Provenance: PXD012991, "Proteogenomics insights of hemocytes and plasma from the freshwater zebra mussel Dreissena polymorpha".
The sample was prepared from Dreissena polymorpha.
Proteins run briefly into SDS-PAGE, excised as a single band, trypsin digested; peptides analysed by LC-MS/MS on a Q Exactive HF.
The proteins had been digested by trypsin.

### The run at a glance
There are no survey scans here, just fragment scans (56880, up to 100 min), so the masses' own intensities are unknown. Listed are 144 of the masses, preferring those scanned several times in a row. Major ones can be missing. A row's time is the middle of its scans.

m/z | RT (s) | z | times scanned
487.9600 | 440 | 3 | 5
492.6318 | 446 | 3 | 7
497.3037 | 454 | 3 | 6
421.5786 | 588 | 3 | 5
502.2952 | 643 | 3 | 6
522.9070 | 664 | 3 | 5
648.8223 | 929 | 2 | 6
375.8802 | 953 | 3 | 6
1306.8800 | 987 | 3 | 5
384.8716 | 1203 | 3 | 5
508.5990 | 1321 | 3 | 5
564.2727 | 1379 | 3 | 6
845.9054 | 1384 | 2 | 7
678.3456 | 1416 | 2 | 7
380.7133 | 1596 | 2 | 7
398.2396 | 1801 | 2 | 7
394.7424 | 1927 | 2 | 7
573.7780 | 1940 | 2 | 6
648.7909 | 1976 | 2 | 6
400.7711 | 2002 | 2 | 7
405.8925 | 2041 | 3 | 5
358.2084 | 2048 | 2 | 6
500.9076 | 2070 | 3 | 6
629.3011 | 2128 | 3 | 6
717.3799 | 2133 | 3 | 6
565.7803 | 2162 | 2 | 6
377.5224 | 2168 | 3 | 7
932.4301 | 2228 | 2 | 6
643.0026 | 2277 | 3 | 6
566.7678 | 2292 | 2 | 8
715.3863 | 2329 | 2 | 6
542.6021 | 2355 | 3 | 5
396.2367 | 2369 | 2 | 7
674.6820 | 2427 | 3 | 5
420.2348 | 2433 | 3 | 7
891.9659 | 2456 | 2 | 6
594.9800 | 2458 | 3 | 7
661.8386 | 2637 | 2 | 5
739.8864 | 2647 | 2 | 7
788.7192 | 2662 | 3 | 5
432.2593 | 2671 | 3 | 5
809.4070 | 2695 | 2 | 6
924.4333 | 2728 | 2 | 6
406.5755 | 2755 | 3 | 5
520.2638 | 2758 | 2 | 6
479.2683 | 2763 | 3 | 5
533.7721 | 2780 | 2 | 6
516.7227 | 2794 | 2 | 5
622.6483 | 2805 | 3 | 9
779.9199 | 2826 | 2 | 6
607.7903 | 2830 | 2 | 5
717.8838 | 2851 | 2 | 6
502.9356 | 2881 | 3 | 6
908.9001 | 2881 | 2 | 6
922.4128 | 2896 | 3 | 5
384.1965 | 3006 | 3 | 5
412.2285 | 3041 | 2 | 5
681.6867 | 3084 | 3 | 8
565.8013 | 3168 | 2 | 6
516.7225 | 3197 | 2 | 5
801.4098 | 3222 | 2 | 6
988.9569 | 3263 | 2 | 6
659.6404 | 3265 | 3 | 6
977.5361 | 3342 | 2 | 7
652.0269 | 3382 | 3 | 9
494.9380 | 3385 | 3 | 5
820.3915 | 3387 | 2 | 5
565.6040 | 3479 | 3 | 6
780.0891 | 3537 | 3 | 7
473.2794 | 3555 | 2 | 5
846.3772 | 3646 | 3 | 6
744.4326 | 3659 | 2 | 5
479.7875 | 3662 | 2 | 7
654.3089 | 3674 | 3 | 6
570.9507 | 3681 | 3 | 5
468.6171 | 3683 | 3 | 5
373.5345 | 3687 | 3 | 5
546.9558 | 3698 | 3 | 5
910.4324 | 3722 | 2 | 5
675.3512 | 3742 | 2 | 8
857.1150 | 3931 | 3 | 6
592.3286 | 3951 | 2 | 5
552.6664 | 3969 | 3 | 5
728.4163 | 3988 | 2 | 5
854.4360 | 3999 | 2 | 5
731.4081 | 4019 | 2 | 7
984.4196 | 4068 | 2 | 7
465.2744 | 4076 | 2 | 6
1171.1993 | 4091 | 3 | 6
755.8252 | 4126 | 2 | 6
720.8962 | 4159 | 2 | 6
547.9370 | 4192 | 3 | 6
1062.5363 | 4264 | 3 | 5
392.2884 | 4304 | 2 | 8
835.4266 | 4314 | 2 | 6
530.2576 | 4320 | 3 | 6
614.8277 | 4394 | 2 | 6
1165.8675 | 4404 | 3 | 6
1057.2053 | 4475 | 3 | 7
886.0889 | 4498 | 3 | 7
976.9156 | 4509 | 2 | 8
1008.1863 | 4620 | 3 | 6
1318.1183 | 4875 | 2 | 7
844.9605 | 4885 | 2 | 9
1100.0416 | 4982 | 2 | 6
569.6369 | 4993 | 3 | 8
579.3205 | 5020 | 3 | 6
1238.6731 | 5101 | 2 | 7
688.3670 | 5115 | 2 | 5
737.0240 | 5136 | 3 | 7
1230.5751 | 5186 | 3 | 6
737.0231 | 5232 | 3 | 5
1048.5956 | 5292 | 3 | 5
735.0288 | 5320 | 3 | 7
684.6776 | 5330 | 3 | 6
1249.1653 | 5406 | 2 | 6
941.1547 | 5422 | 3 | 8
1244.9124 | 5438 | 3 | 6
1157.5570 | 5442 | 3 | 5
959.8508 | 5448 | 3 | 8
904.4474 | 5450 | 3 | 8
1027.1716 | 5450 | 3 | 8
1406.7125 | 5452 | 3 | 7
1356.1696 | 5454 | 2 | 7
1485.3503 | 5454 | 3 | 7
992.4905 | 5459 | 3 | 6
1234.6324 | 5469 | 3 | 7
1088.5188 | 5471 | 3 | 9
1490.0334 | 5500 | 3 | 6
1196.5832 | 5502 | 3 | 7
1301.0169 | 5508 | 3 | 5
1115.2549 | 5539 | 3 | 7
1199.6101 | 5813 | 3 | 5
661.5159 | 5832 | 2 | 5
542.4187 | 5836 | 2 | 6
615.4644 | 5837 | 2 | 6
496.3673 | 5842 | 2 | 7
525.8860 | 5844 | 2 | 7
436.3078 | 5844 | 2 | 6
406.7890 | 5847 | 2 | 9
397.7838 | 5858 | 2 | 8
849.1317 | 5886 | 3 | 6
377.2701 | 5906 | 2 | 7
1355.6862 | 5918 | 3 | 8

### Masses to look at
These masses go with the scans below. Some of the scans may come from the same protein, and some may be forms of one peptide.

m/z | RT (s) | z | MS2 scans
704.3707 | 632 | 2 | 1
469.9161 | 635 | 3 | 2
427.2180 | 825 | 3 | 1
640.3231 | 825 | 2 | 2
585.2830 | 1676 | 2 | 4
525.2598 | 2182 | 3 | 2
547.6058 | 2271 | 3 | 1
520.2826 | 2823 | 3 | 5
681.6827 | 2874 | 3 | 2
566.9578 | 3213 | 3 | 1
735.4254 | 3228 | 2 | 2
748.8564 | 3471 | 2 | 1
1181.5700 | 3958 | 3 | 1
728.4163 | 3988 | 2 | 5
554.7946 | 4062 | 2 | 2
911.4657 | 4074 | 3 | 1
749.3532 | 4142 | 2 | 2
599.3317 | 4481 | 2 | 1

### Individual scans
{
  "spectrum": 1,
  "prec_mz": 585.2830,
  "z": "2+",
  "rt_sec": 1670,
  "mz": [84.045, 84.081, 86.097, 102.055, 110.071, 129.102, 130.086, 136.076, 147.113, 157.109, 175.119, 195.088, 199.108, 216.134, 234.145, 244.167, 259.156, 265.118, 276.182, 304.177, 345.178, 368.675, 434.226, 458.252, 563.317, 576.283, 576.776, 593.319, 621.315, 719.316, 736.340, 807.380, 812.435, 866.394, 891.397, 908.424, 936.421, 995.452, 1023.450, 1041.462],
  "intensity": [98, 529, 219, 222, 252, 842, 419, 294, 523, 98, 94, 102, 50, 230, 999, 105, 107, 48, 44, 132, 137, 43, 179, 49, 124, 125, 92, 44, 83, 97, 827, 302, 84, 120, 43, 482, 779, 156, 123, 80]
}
Peptide: RFPGYDAESK
Est. probability: 99%
From: Large ribosomal subunit protein uL18 (DPMN_151457, A0A9D4J6Z2)
Interpreted peaks: 147.11 -> y1 +K; 234.15 -> y2 +S; 434.23 -> y4 +AE; 866.39 -> y8; 304.18 -> b2 +RF; 458.25 -> b4 +PG; 621.32 -> b5 +Y; 736.34 -> b6 +D; 368.68 -> b6^2; 807.38 -> b7 +A; 936.42 -> b8 +E; 1023.45 -> b9 +S; 129.10 -> y1-H2O; 130.09 -> y1-NH3; 216.13 -> y2-H2O; 345.18 -> y3-H2O; 995.45 -> y9-H2O; 719.32 -> b6-NH3; 276.18 -> a2; 593.32 -> a5; 908.42 -> a8; 576.28 -> parent-H2O^2; 576.78 -> parent-NH3^2; 84.05 -> Imm-E-H2O; 84.08 -> Imm-K-NH3; 102.06 -> Imm-E; 136.08 -> Imm-Y

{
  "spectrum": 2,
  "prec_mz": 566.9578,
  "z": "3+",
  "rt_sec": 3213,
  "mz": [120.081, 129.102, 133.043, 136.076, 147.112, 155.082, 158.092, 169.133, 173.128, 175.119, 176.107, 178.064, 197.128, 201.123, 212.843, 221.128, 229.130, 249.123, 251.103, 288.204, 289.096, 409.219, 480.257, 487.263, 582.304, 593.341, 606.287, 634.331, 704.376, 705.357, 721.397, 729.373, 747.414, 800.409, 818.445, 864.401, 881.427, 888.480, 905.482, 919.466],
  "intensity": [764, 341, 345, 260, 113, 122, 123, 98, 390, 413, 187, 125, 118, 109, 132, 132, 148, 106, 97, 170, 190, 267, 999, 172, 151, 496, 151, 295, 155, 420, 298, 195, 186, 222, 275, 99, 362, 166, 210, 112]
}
Peptide: FTNKDVIC(+57.02)QIAYAR
Est. probability: 99%
From: Large ribosomal subunit protein uL18 (DPMN_151457, A0A9D4J6Z2)
Interpreted peaks: 175.12 -> y1 +R; 409.22 -> y3 +YA; 480.26 -> y4 +A; 593.34 -> y5 +I; 721.40 -> y6 +Q; 881.43 -> y7 +C(+57.02); 249.12 -> b2 +FT; 606.29 -> b5 +NKD; 705.36 -> b6 +V; 818.45 -> b7 +I; 158.09 -> y1-NH3; 229.13 -> y2-NH3; 704.38 -> y6-NH3; 864.40 -> y7-NH3; 221.13 -> a2; 289.10 -> internal C(+57.02)Q; 120.08 -> Imm-F; 133.04 -> Imm-C(cam); 136.08 -> Imm-Y

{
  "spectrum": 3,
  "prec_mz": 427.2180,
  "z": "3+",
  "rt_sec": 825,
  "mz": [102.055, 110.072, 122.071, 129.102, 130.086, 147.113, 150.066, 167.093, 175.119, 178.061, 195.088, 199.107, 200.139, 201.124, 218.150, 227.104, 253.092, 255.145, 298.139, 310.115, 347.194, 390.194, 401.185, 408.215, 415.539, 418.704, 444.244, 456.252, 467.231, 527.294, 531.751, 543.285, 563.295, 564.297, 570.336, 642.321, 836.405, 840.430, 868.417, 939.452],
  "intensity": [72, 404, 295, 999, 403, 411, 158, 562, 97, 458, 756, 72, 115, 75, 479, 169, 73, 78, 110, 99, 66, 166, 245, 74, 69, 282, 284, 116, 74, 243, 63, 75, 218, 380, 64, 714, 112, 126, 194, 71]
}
Peptide: GHDAIRADPEAK
Est. probability: 99%
From: Large ribosomal subunit protein uL18 (DPMN_151457, A0A9D4J6Z2)
Interpreted peaks: 147.11 -> y1 +K; 218.15 -> y2 +A; 347.19 -> y3 +E; 444.24 -> y4 +P; 543.29 -> y10^2; 195.09 -> b2 +GH; 310.12 -> b3 +D; 836.41 -> b8; 418.70 -> b8^2; 467.23 -> b9^2 +P; 531.75 -> b10^2 +E; 129.10 -> y1-H2O; 130.09 -> y1-NH3; 200.14 -> y2-H2O; 201.12 -> y2-NH3; 167.09 -> a2; 199.11 -> internal PE-CO; 227.10 -> internal PE; 253.09 -> internal HD; 298.14 -> internal PEA; 102.06 -> Imm-E; 110.07 -> Imm-H

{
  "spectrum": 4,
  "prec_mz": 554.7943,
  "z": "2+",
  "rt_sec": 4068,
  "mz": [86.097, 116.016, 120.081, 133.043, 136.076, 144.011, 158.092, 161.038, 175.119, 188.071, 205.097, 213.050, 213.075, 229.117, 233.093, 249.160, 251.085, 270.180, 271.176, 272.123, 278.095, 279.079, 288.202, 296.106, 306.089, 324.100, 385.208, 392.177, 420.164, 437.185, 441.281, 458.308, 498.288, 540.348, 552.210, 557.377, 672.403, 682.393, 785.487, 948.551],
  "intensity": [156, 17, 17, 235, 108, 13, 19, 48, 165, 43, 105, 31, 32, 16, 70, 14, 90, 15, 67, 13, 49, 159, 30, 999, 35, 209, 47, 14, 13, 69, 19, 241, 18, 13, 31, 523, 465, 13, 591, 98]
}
Peptide: C(+57.02)YLDVGLIR
Est. probability: 99%
From: Large ribosomal subunit protein uL18 (DPMN_151457, A0A9D4J6Z2)
Interpreted peaks: 175.12 -> y1 +R; 288.20 -> y2 +I; 458.31 -> y4 +GL; 557.38 -> y5 +V; 672.40 -> y6 +D; 785.49 -> y7 +L; 948.55 -> y8 +Y; 324.10 -> b2 +C(+57.02)Y; 437.19 -> b3 +L; 552.21 -> b4 +D; 158.09 -> y1-NH3; 271.18 -> y2-NH3; 441.28 -> y4-NH3; 540.35 -> y5-NH3; 306.09 -> b2-H2O; 133.04 -> a1; 296.11 -> a2; 229.12 -> internal LD; 270.18 -> internal VGL; 272.12 -> internal DVG; 385.21 -> internal LDVG; 86.10 -> Imm-L/I; 136.08 -> Imm-Y

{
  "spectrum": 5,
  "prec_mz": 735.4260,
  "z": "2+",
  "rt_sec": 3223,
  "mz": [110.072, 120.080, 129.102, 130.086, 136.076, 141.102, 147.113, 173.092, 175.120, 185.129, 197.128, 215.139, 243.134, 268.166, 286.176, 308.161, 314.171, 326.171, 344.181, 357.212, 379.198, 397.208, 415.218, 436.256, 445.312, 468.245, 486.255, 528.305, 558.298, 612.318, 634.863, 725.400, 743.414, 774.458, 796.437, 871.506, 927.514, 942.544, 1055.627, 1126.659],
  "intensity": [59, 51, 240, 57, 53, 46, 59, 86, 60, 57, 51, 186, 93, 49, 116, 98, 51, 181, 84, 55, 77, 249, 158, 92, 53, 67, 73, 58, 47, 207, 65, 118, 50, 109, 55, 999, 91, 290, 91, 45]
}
Peptide: EITALAPPTMK(+57.02)IK
Est. probability: 70%
Competing matches: other (30%)
From: Actin (DPMN_090958, A0A9D4QYS5), if the peptide is right
Interpreted peaks: 147.11 -> y1 +K; 445.31 -> y3 +K(+57.02)I; 774.46 -> y6 +PTM; 871.51 -> y7 +P; 436.26 -> y7^2; 942.54 -> y8 +A; 1055.63 -> y9 +L; 1126.66 -> y10 +A; 243.13 -> b2 +EI; 344.18 -> b3 +T; 415.22 -> b4 +A; 528.31 -> b5 +L; 129.10 -> y1-H2O; 130.09 -> y1-NH3; 326.17 -> b3-H2O; 397.21 -> b4-H2O; 215.14 -> a2; 173.09 -> internal TA; 185.13 -> internal AL; 268.17 -> internal ITA-H2O; 286.18 -> internal ITA; 357.21 -> internal TALA; 612.32 -> internal PPTMK(+57.02); 725.40 -> internal PPTMK(+57.02)I

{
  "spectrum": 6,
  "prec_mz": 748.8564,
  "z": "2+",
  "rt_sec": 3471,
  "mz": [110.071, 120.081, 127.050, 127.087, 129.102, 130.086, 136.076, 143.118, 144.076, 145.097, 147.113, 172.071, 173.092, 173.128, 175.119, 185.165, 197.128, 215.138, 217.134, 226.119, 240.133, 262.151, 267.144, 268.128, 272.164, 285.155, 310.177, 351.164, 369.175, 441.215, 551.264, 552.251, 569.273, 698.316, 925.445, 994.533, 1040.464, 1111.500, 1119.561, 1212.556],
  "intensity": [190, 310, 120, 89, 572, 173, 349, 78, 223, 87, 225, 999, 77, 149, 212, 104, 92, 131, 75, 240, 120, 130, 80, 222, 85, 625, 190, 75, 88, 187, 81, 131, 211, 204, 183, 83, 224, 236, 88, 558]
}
Peptide: NGITADNLEQMYK
Est. probability: 99%
From: Large ribosomal subunit protein uL18 (DPMN_151457, A0A9D4J6Z2)
Interpreted peaks: 147.11 -> y1 +K; 310.18 -> y2 +Y; 441.22 -> y3 +M; 569.27 -> y4 +Q; 698.32 -> y5 +E; 925.45 -> y7 +NL; 1040.46 -> y8 +D; 1111.50 -> y9 +A; 1212.56 -> y10 +T; 172.07 -> b2 +NG; 285.16 -> b3 +I; 129.10 -> y1-H2O; 130.09 -> y1-NH3; 551.26 -> y4-H2O; 552.25 -> y4-NH3; 267.14 -> b3-H2O; 268.13 -> b3-NH3; 369.18 -> b4-NH3; 144.08 -> a2; 145.10 -> internal TA-CO; 173.09 -> internal TA; 197.13 -> internal IT-H2O; 215.14 -> internal IT; 136.08 -> Imm-Y

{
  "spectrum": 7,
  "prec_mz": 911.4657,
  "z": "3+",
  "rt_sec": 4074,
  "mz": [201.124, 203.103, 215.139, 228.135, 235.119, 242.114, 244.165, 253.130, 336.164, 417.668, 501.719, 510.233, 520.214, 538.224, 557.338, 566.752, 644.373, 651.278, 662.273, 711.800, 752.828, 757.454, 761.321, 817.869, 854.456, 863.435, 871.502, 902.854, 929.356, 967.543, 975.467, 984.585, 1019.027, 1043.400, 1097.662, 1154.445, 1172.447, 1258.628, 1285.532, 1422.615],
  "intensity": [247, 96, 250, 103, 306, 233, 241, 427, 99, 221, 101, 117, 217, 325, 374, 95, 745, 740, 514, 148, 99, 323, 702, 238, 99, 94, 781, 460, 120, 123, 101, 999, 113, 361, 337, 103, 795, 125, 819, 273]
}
Peptide: TPHGQGAHMDVSTSDLILNISPATIR via the M+1 peak
Est. probability: 90%
From: VPS13-like middle region domain-containing protein (DPMN_028970, A0A9D4LY91)
Interpreted peaks: 557.34 -> y5; 644.37 -> y6 +S; 757.45 -> y7 +I; 871.50 -> y8 +N; 984.59 -> y9 +L; 1097.66 -> y10 +I; 336.16 -> b3 +TPH; 761.32 -> b15^2; 817.87 -> b16^2 +L; 854.46 -> y8-NH3; 967.54 -> y9-NH3; 1258.63 -> y24-NH3^2; 651.28 -> b13-H2O^2; 201.12 -> internal IS; 215.14 -> internal TI; 228.14 -> internal LN; 235.12 -> internal PH

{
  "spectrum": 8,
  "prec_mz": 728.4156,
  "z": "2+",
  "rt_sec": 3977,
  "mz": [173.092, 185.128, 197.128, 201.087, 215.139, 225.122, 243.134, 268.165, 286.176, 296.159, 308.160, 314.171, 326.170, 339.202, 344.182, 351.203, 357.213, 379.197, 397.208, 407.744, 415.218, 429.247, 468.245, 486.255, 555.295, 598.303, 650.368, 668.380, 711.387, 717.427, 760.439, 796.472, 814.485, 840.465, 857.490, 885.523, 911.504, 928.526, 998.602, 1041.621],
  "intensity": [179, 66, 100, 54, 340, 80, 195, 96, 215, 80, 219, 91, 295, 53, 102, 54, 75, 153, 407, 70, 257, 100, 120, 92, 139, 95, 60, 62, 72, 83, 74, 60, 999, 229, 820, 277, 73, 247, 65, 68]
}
Peptide: EITALAPPTMKIK(+43.01)
Est. probability: 50%
Competing matches: EITALAPPTMK(+43.01)IK (40%)
Same sequence; the site is what is uncertain.
From: Actin (DPMN_090958, A0A9D4QYS5)
Interpreted peaks under the best match: 760.44 -> y6; 857.49 -> y7 +P; 429.25 -> y7^2; 928.53 -> y8 +A; 1041.62 -> y9 +L; 243.13 -> b2 +EI; 344.18 -> b3 +T; 415.22 -> b4 +A; 173.09 -> y1-NH3; 286.18 -> y2-NH3; 840.47 -> y7-NH3; 911.50 -> y8-NH3; 225.12 -> b2-H2O; 326.17 -> b3-H2O; 397.21 -> b4-H2O; 215.14 -> a2; 185.13 -> internal AL; 296.16 -> internal PPT; 357.21 -> internal TALA; 555.30 -> internal PPTMK; 668.38 -> internal PPTMKI

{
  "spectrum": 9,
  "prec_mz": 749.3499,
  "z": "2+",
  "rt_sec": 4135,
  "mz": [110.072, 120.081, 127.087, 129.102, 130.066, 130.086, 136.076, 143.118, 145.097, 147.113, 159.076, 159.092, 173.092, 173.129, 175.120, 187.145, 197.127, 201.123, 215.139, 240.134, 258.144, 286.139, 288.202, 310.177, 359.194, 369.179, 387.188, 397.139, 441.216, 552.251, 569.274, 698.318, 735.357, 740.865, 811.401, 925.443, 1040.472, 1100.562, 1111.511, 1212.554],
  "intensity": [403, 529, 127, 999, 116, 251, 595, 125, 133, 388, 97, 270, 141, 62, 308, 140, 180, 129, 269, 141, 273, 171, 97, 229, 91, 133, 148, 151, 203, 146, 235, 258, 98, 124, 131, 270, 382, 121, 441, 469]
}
Compared with scan 6, this peptide measures about 0.99 Da heavier. Recurring here: scan 6's y2, y3, y4, y5, y7, y8, y9 and y10. Shifted by that mass: scan 6's b3 to 286.14.
Peptide: N(+0.98)GITADNLEQMYK
Est. probability: 98%
From: Large ribosomal subunit protein uL18 (DPMN_151457, A0A9D4J6Z2)
Interpreted peaks: 147.11 -> y1 +K; 310.18 -> y2 +Y; 441.22 -> y3 +M; 569.27 -> y4 +Q; 698.32 -> y5 +E; 811.40 -> y6 +L; 925.44 -> y7 +N; 1040.47 -> y8 +D; 1111.51 -> y9 +A; 1212.55 -> y10 +T; 286.14 -> b3 +N(+0.98)GI; 387.19 -> b4 +T; 129.10 -> y1-H2O; 130.09 -> y1-NH3; 552.25 -> y4-NH3; 369.18 -> b4-H2O; 258.14 -> a3; 359.19 -> a4; 145.10 -> internal TA-CO; 173.09 -> internal TA; 187.15 -> internal IT-CO; 197.13 -> internal IT-H2O; 215.14 -> internal IT; 136.08 -> Imm-Y

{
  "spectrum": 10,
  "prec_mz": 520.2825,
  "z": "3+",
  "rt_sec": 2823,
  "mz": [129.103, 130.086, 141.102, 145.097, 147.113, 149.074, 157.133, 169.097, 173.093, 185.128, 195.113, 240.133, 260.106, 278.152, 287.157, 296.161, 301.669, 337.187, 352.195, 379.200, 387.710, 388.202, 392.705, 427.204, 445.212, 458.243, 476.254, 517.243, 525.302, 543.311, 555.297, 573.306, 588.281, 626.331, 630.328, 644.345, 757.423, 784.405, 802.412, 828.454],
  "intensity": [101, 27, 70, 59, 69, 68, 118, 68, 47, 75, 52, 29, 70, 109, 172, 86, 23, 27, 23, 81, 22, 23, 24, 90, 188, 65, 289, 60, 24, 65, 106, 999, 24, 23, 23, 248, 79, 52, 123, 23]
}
Peptide: MQKEITALAPPTMK
Est. probability: 99%
From: Actin (DPMN_090958, A0A9D4QYS5)
Interpreted peaks: 147.11 -> y1 +K; 278.15 -> y2 +M; 379.20 -> y3 +T; 476.25 -> y4 +P; 573.31 -> y5 +P; 287.16 -> y5^2; 644.35 -> y6 +A; 757.42 -> y7 +L; 828.45 -> y8 +A; 260.11 -> b2 +MQ; 388.20 -> b3 +K; 517.24 -> b4 +E; 630.33 -> b5 +I; 802.41 -> b7 +TA; 129.10 -> y1-H2O; 130.09 -> y1-NH3; 458.24 -> y4-H2O; 555.30 -> y5-H2O; 626.33 -> y6-H2O; 784.41 -> b7-H2O; 392.71 -> b7-H2O^2; 141.10 -> internal AP-CO; 145.10 -> internal TA-CO; 157.13 -> internal AL-CO; 169.10 -> internal AP; 173.09 -> internal TA; 185.13 -> internal AL; 195.11 -> internal PP; 296.16 -> internal PPT; 427.20 -> internal PPTM

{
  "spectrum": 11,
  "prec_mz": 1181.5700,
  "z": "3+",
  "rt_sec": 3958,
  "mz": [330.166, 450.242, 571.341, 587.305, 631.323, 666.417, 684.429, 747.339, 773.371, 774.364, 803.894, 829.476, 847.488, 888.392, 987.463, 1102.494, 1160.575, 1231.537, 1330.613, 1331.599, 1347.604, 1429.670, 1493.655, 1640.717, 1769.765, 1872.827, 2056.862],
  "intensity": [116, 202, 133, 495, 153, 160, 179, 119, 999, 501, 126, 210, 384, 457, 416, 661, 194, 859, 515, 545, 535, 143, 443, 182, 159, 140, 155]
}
Peptide: LKLDTIYPGQKEVNGDEFYVEDVDGEHGAFR via the M+2 peak
Est. probability: 90%
From: Large ribosomal subunit protein uL18 (DPMN_151457, A0A9D4J6Z2)
Interpreted peaks: 450.24 -> y4; 587.31 -> y5 +H; 773.37 -> y7 +GE; 888.39 -> y8 +D; 987.46 -> y9 +V; 1102.49 -> y10 +D; 1231.54 -> y11 +E; 1330.61 -> y12 +V; 1493.66 -> y13 +Y; 747.34 -> y13^2; 1640.72 -> y14 +F; 1769.77 -> y15 +E; 1347.60 -> y24^2; 571.34 -> b5; 684.43 -> b6 +I; 847.49 -> b7 +Y; 666.42 -> b6-H2O; 829.48 -> b7-H2O; 330.17 -> internal LDT

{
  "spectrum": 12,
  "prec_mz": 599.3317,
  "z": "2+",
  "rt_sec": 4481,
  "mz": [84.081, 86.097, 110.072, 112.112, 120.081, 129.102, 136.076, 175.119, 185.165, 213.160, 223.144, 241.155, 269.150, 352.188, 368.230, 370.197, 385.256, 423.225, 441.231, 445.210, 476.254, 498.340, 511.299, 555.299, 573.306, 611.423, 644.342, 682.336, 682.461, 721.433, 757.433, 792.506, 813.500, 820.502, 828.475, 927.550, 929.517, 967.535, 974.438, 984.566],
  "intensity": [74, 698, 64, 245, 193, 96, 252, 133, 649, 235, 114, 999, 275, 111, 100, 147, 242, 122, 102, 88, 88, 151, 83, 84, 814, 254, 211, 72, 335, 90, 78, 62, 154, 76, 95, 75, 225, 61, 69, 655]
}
Compared with scan 10, this peptide measures about 361.18 Da lighter. Recurring here: scan 10's y4, y5, y6 and y7. Shifted by that mass: scan 10's b5 to 269.15 (b2 here), b7 to 441.23 (b4 here).
Peptide: (+26.02)-EITALAPPTMK
Est. probability: 85%
Competing matches: other (15%)
From: Actin (DPMN_090958, A0A9D4QYS5)
Interpreted peaks: 476.25 -> y4; 573.31 -> y5 +P; 644.34 -> y6 +A; 757.43 -> y7 +L; 828.48 -> y8 +A; 929.52 -> y9 +T; 269.15 -> b2 +(+26.02)-EI; 370.20 -> b3 +T; 441.23 -> b4 +A; 129.10 -> y1-H2O; 555.30 -> y5-H2O; 352.19 -> b3-H2O; 423.23 -> b4-H2O; 241.16 -> a2; 84.08 -> Imm-K-NH3; 86.10 -> Imm-L/I

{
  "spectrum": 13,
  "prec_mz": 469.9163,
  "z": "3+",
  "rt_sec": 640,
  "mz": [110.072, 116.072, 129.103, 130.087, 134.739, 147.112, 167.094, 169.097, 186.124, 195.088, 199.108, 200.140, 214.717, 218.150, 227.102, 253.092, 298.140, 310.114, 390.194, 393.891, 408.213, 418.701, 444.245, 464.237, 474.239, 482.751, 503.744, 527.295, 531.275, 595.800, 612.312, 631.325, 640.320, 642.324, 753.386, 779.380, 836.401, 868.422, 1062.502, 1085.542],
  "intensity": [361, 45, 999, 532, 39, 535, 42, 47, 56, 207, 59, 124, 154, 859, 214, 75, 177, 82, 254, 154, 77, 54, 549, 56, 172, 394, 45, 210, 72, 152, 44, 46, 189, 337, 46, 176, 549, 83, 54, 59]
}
Compared with scan 3, the neutral mass is about 128.09 Da heavier. Shared peaks include that scan's y1, y2 and y4. Shifted by that mass, divided by the ion's charge: scan 3's b8^2 to 482.75 (b9^2 here), b9^2 to 531.28 (b10^2 here), b10^2 to 595.80 (b11^2 here).
Peptide: KGHDAIRADPEAK
Est. probability: 99%
From: Large ribosomal subunit protein uL18 (DPMN_151457, A0A9D4J6Z2)
Interpreted peaks: 147.11 -> y1 +K; 218.15 -> y2 +A; 444.25 -> y4 +PE; 1085.54 -> y10; 408.21 -> y11^3 +H; 640.32 -> y12^2 +G; 186.12 -> b2 +KG; 482.75 -> b9^2; 531.28 -> b10^2 +P; 595.80 -> b11^2 +E; 631.33 -> b12^2 +A; 129.10 -> y1-H2O; 130.09 -> y1-NH3; 200.14 -> y2-H2O; 169.10 -> b2-NH3; 474.24 -> b9-NH3^2; 464.24 -> parent-NH3^3; 167.09 -> internal GH-CO; 195.09 -> internal GH; 199.11 -> internal PE-CO; 227.10 -> internal PE; 253.09 -> internal HD; 298.14 -> internal PEA; 310.11 -> internal GHD; 110.07 -> Imm-H

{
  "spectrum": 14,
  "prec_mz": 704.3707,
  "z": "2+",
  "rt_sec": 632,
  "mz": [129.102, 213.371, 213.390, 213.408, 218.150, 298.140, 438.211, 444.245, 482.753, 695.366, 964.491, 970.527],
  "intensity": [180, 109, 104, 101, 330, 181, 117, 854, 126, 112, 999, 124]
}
The same neutral mass as scan 13, in a different charge state and at about the same time. The peaks in common include scan 13's b9^2, y2 and y4.
Peptide: KGHDAIRADPEAK
Est. probability: 90%
From: Large ribosomal subunit protein uL18 (DPMN_151457, A0A9D4J6Z2)
Interpreted peaks: 218.15 -> y2 +AK; 444.25 -> y4 +PE; 970.53 -> y9; 438.21 -> b4; 964.49 -> b9; 482.75 -> b9^2; 129.10 -> y1-H2O; 695.37 -> parent-H2O^2; 298.14 -> internal PEA

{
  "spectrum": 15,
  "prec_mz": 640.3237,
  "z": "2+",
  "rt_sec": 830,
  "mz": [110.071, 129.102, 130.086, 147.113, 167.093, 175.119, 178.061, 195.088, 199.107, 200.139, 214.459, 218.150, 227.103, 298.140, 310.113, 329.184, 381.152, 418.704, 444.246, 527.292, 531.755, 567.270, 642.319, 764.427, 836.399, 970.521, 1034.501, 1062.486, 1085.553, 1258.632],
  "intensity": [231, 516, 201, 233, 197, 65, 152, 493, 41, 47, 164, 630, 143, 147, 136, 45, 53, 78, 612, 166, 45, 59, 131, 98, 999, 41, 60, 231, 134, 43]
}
The same neutral mass as scan 3, at another charge and at about the same time. Recurring here: scan 3's b2, b3, b8, b8^2, b10^2, y1, y2 and y4.
Peptide: GHDAIRADPEAK
Est. probability: 99%
From: Large ribosomal subunit protein uL18 (DPMN_151457, A0A9D4J6Z2)
Interpreted peaks: 147.11 -> y1 +K; 218.15 -> y2 +A; 444.25 -> y4 +PE; 970.52 -> y9; 1085.55 -> y10 +D; 195.09 -> b2 +GH; 310.11 -> b3 +D; 381.15 -> b4 +A; 836.40 -> b8; 418.70 -> b8^2; 1062.49 -> b10 +PE; 531.76 -> b10^2; 567.27 -> b11^2 +A; 129.10 -> y1-H2O; 130.09 -> y1-NH3; 200.14 -> y2-H2O; 329.18 -> y3-H2O; 167.09 -> a2; 1034.50 -> a10; 199.11 -> internal PE-CO; 227.10 -> internal PE; 298.14 -> internal PEA; 110.07 -> Imm-H

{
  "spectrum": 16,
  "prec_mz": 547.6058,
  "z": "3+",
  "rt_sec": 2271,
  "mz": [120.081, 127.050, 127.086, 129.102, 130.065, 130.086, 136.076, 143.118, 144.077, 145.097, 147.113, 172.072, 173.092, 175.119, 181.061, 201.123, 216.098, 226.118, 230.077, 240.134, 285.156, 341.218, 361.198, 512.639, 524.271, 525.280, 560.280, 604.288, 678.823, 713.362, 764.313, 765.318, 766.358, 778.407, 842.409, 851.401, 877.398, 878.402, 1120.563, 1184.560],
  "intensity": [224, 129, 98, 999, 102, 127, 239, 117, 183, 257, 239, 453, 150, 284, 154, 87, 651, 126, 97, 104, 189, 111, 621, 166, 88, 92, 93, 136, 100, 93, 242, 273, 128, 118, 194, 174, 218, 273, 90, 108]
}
Against scan 6, this peptide measures about 144.10 Da heavier. The peaks in common include scan 6's b2, b3 and y1. Moved by the same mass: that scan's y4 to 713.36 (y5 here), y5 to 842.41 (y6 here), y8 to 1184.56 (y9 here).
Peptide: NGITADNLEQM(+15.99)YKK
Est. probability: 90%
From: Large ribosomal subunit protein uL18 (DPMN_151457, A0A9D4J6Z2)
Interpreted peaks: 147.11 -> y1 +K; 713.36 -> y5; 842.41 -> y6 +E; 1184.56 -> y9 +DNL; 678.82 -> y11^2 +TA; 172.07 -> b2 +NG; 285.16 -> b3 +I; 129.10 -> y1-H2O; 130.09 -> y1-NH3; 778.41 -> y6-CH4SO; 1120.56 -> y9-CH4SO; 144.08 -> a2; 136.08 -> Imm-Y

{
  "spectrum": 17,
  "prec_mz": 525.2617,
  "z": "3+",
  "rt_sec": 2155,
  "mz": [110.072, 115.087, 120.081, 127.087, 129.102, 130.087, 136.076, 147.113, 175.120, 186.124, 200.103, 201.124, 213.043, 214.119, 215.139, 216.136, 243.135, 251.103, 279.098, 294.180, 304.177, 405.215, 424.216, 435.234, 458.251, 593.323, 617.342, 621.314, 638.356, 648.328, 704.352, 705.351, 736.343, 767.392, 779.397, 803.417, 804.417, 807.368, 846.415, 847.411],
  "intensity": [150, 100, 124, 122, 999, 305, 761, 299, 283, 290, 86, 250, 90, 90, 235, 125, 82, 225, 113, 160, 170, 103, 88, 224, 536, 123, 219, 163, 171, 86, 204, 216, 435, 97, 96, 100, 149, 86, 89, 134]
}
Compared with scan 1, the neutral mass is about 404.21 Da heavier. The peaks in common include scan 1's b2, b4, b5, b6 and y1. Moved by the same mass: scan 1's y2 to 638.36 (y5 here).
Peptide: RFPGYDAESKEFK
Est. probability: 99%
From: Large ribosomal subunit protein uL18 (DPMN_151457, A0A9D4J6Z2)
Interpreted peaks: 147.11 -> y1 +K; 294.18 -> y2 +F; 638.36 -> y5 +SKE; 767.39 -> y6 +E; 304.18 -> b2 +RF; 458.25 -> b4 +PG; 621.31 -> b5 +Y; 736.34 -> b6 +D; 129.10 -> y1-H2O; 130.09 -> y1-NH3; 405.22 -> y3-H2O; 593.32 -> a5; 216.14 -> internal SK; 251.10 -> internal YD-CO; 279.10 -> internal YD; 120.08 -> Imm-F; 136.08 -> Imm-Y

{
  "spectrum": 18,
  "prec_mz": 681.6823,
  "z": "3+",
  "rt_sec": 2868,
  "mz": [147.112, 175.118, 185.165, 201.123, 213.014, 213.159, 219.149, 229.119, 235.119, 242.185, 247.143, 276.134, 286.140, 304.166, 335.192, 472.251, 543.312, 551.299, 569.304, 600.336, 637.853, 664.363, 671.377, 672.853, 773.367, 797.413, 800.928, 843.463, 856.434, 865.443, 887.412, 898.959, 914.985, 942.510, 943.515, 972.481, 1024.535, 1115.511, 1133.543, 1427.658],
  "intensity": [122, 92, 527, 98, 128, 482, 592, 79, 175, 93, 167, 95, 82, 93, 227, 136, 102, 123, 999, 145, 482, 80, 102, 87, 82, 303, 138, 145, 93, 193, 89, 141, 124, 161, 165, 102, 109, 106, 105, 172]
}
Peptide: VFGALKGC(+57.02)ADGGIDIPHSTK
Est. probability: 99%
From: Large ribosomal subunit protein uL18 (DPMN_151457, A0A9D4J6Z2)
Interpreted peaks: 147.11 -> y1 +K; 335.19 -> y3 +ST; 472.25 -> y4 +H; 569.30 -> y5 +P; 797.41 -> y7 +DI; 1024.54 -> y10 +GGI; 1427.66 -> y14; 898.96 -> y18^2; 972.48 -> y19^2 +F; 247.14 -> b2 +VF; 304.17 -> b3 +G; 1133.54 -> b12; 551.30 -> y5-H2O; 219.15 -> a2; 201.12 -> internal ID-CO; 229.12 -> internal ID; 235.12 -> internal PH; 242.19 -> internal LK; 276.13 -> internal FGA; 286.14 -> internal GID

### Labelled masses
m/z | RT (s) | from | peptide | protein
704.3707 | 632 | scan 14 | KGHDAIRADPEAK | Large ribosomal subunit protein uL18 (A0A9D4J6Z2)
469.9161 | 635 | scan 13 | KGHDAIRADPEAK | Large ribosomal subunit protein uL18 (A0A9D4J6Z2)
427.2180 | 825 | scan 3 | GHDAIRADPEAK | Large ribosomal subunit protein uL18 (A0A9D4J6Z2)
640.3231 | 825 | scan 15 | GHDAIRADPEAK | Large ribosomal subunit protein uL18 (A0A9D4J6Z2)
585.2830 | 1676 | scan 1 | RFPGYDAESK | Large ribosomal subunit protein uL18 (A0A9D4J6Z2)
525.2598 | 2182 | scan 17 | RFPGYDAESKEFK | Large ribosomal subunit protein uL18 (A0A9D4J6Z2)
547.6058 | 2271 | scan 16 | NGITADNLEQM(+15.99)YKK | Large ribosomal subunit protein uL18 (A0A9D4J6Z2)
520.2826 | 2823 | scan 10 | MQKEITALAPPTMK | Actin (A0A9D4QYS5)
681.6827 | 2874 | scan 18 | VFGALKGC(+57.02)ADGGIDIPHSTK | Large ribosomal subunit protein uL18 (A0A9D4J6Z2)
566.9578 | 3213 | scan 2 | FTNKDVIC(+57.02)QIAYAR | Large ribosomal subunit protein uL18 (A0A9D4J6Z2)
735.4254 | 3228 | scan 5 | EITALAPPTMK(+57.02)IK (uncertain) | Actin (A0A9D4QYS5), if the peptide is right
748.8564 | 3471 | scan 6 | NGITADNLEQMYK | Large ribosomal subunit protein uL18 (A0A9D4J6Z2)
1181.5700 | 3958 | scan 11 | LKLDTIYPGQKEVNGDEFYVEDVDGEHGAFR via the M+2 peak | Large ribosomal subunit protein uL18 (A0A9D4J6Z2)
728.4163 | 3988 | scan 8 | EITALAPPTMKIK(+43.01) (site uncertain) | Actin (A0A9D4QYS5)
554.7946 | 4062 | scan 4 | C(+57.02)YLDVGLIR | Large ribosomal subunit protein uL18 (A0A9D4J6Z2)
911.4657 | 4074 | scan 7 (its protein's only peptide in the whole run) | TPHGQGAHMDVSTSDLILNISPATIR via the M+1 peak | VPS13-like middle region domain-containing protein (A0A9D4LY91) (rests on one peptide)
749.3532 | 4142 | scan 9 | N(+0.98)GITADNLEQMYK | Large ribosomal subunit protein uL18 (A0A9D4J6Z2)
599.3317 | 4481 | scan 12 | (+26.02)-EITALAPPTMK | Actin (A0A9D4QYS5)

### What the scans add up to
- Scans 1, 2, 3, 4, 6, 9, 11, 13, 14, 15, 16, 17 and 18: 10 peptides of Large ribosomal subunit protein uL18 (DPMN_151457, A0A9D4J6Z2). These scans cover residues 55-68, 113-152, 159-191 and 229-254 of its 299 residues.
- Scans 8, 10 and 12: 3 peptides of Actin (DPMN_090958, A0A9D4QYS5). These scans cover residues 314-329 of its 376 residues. Scan 5 may belong here too.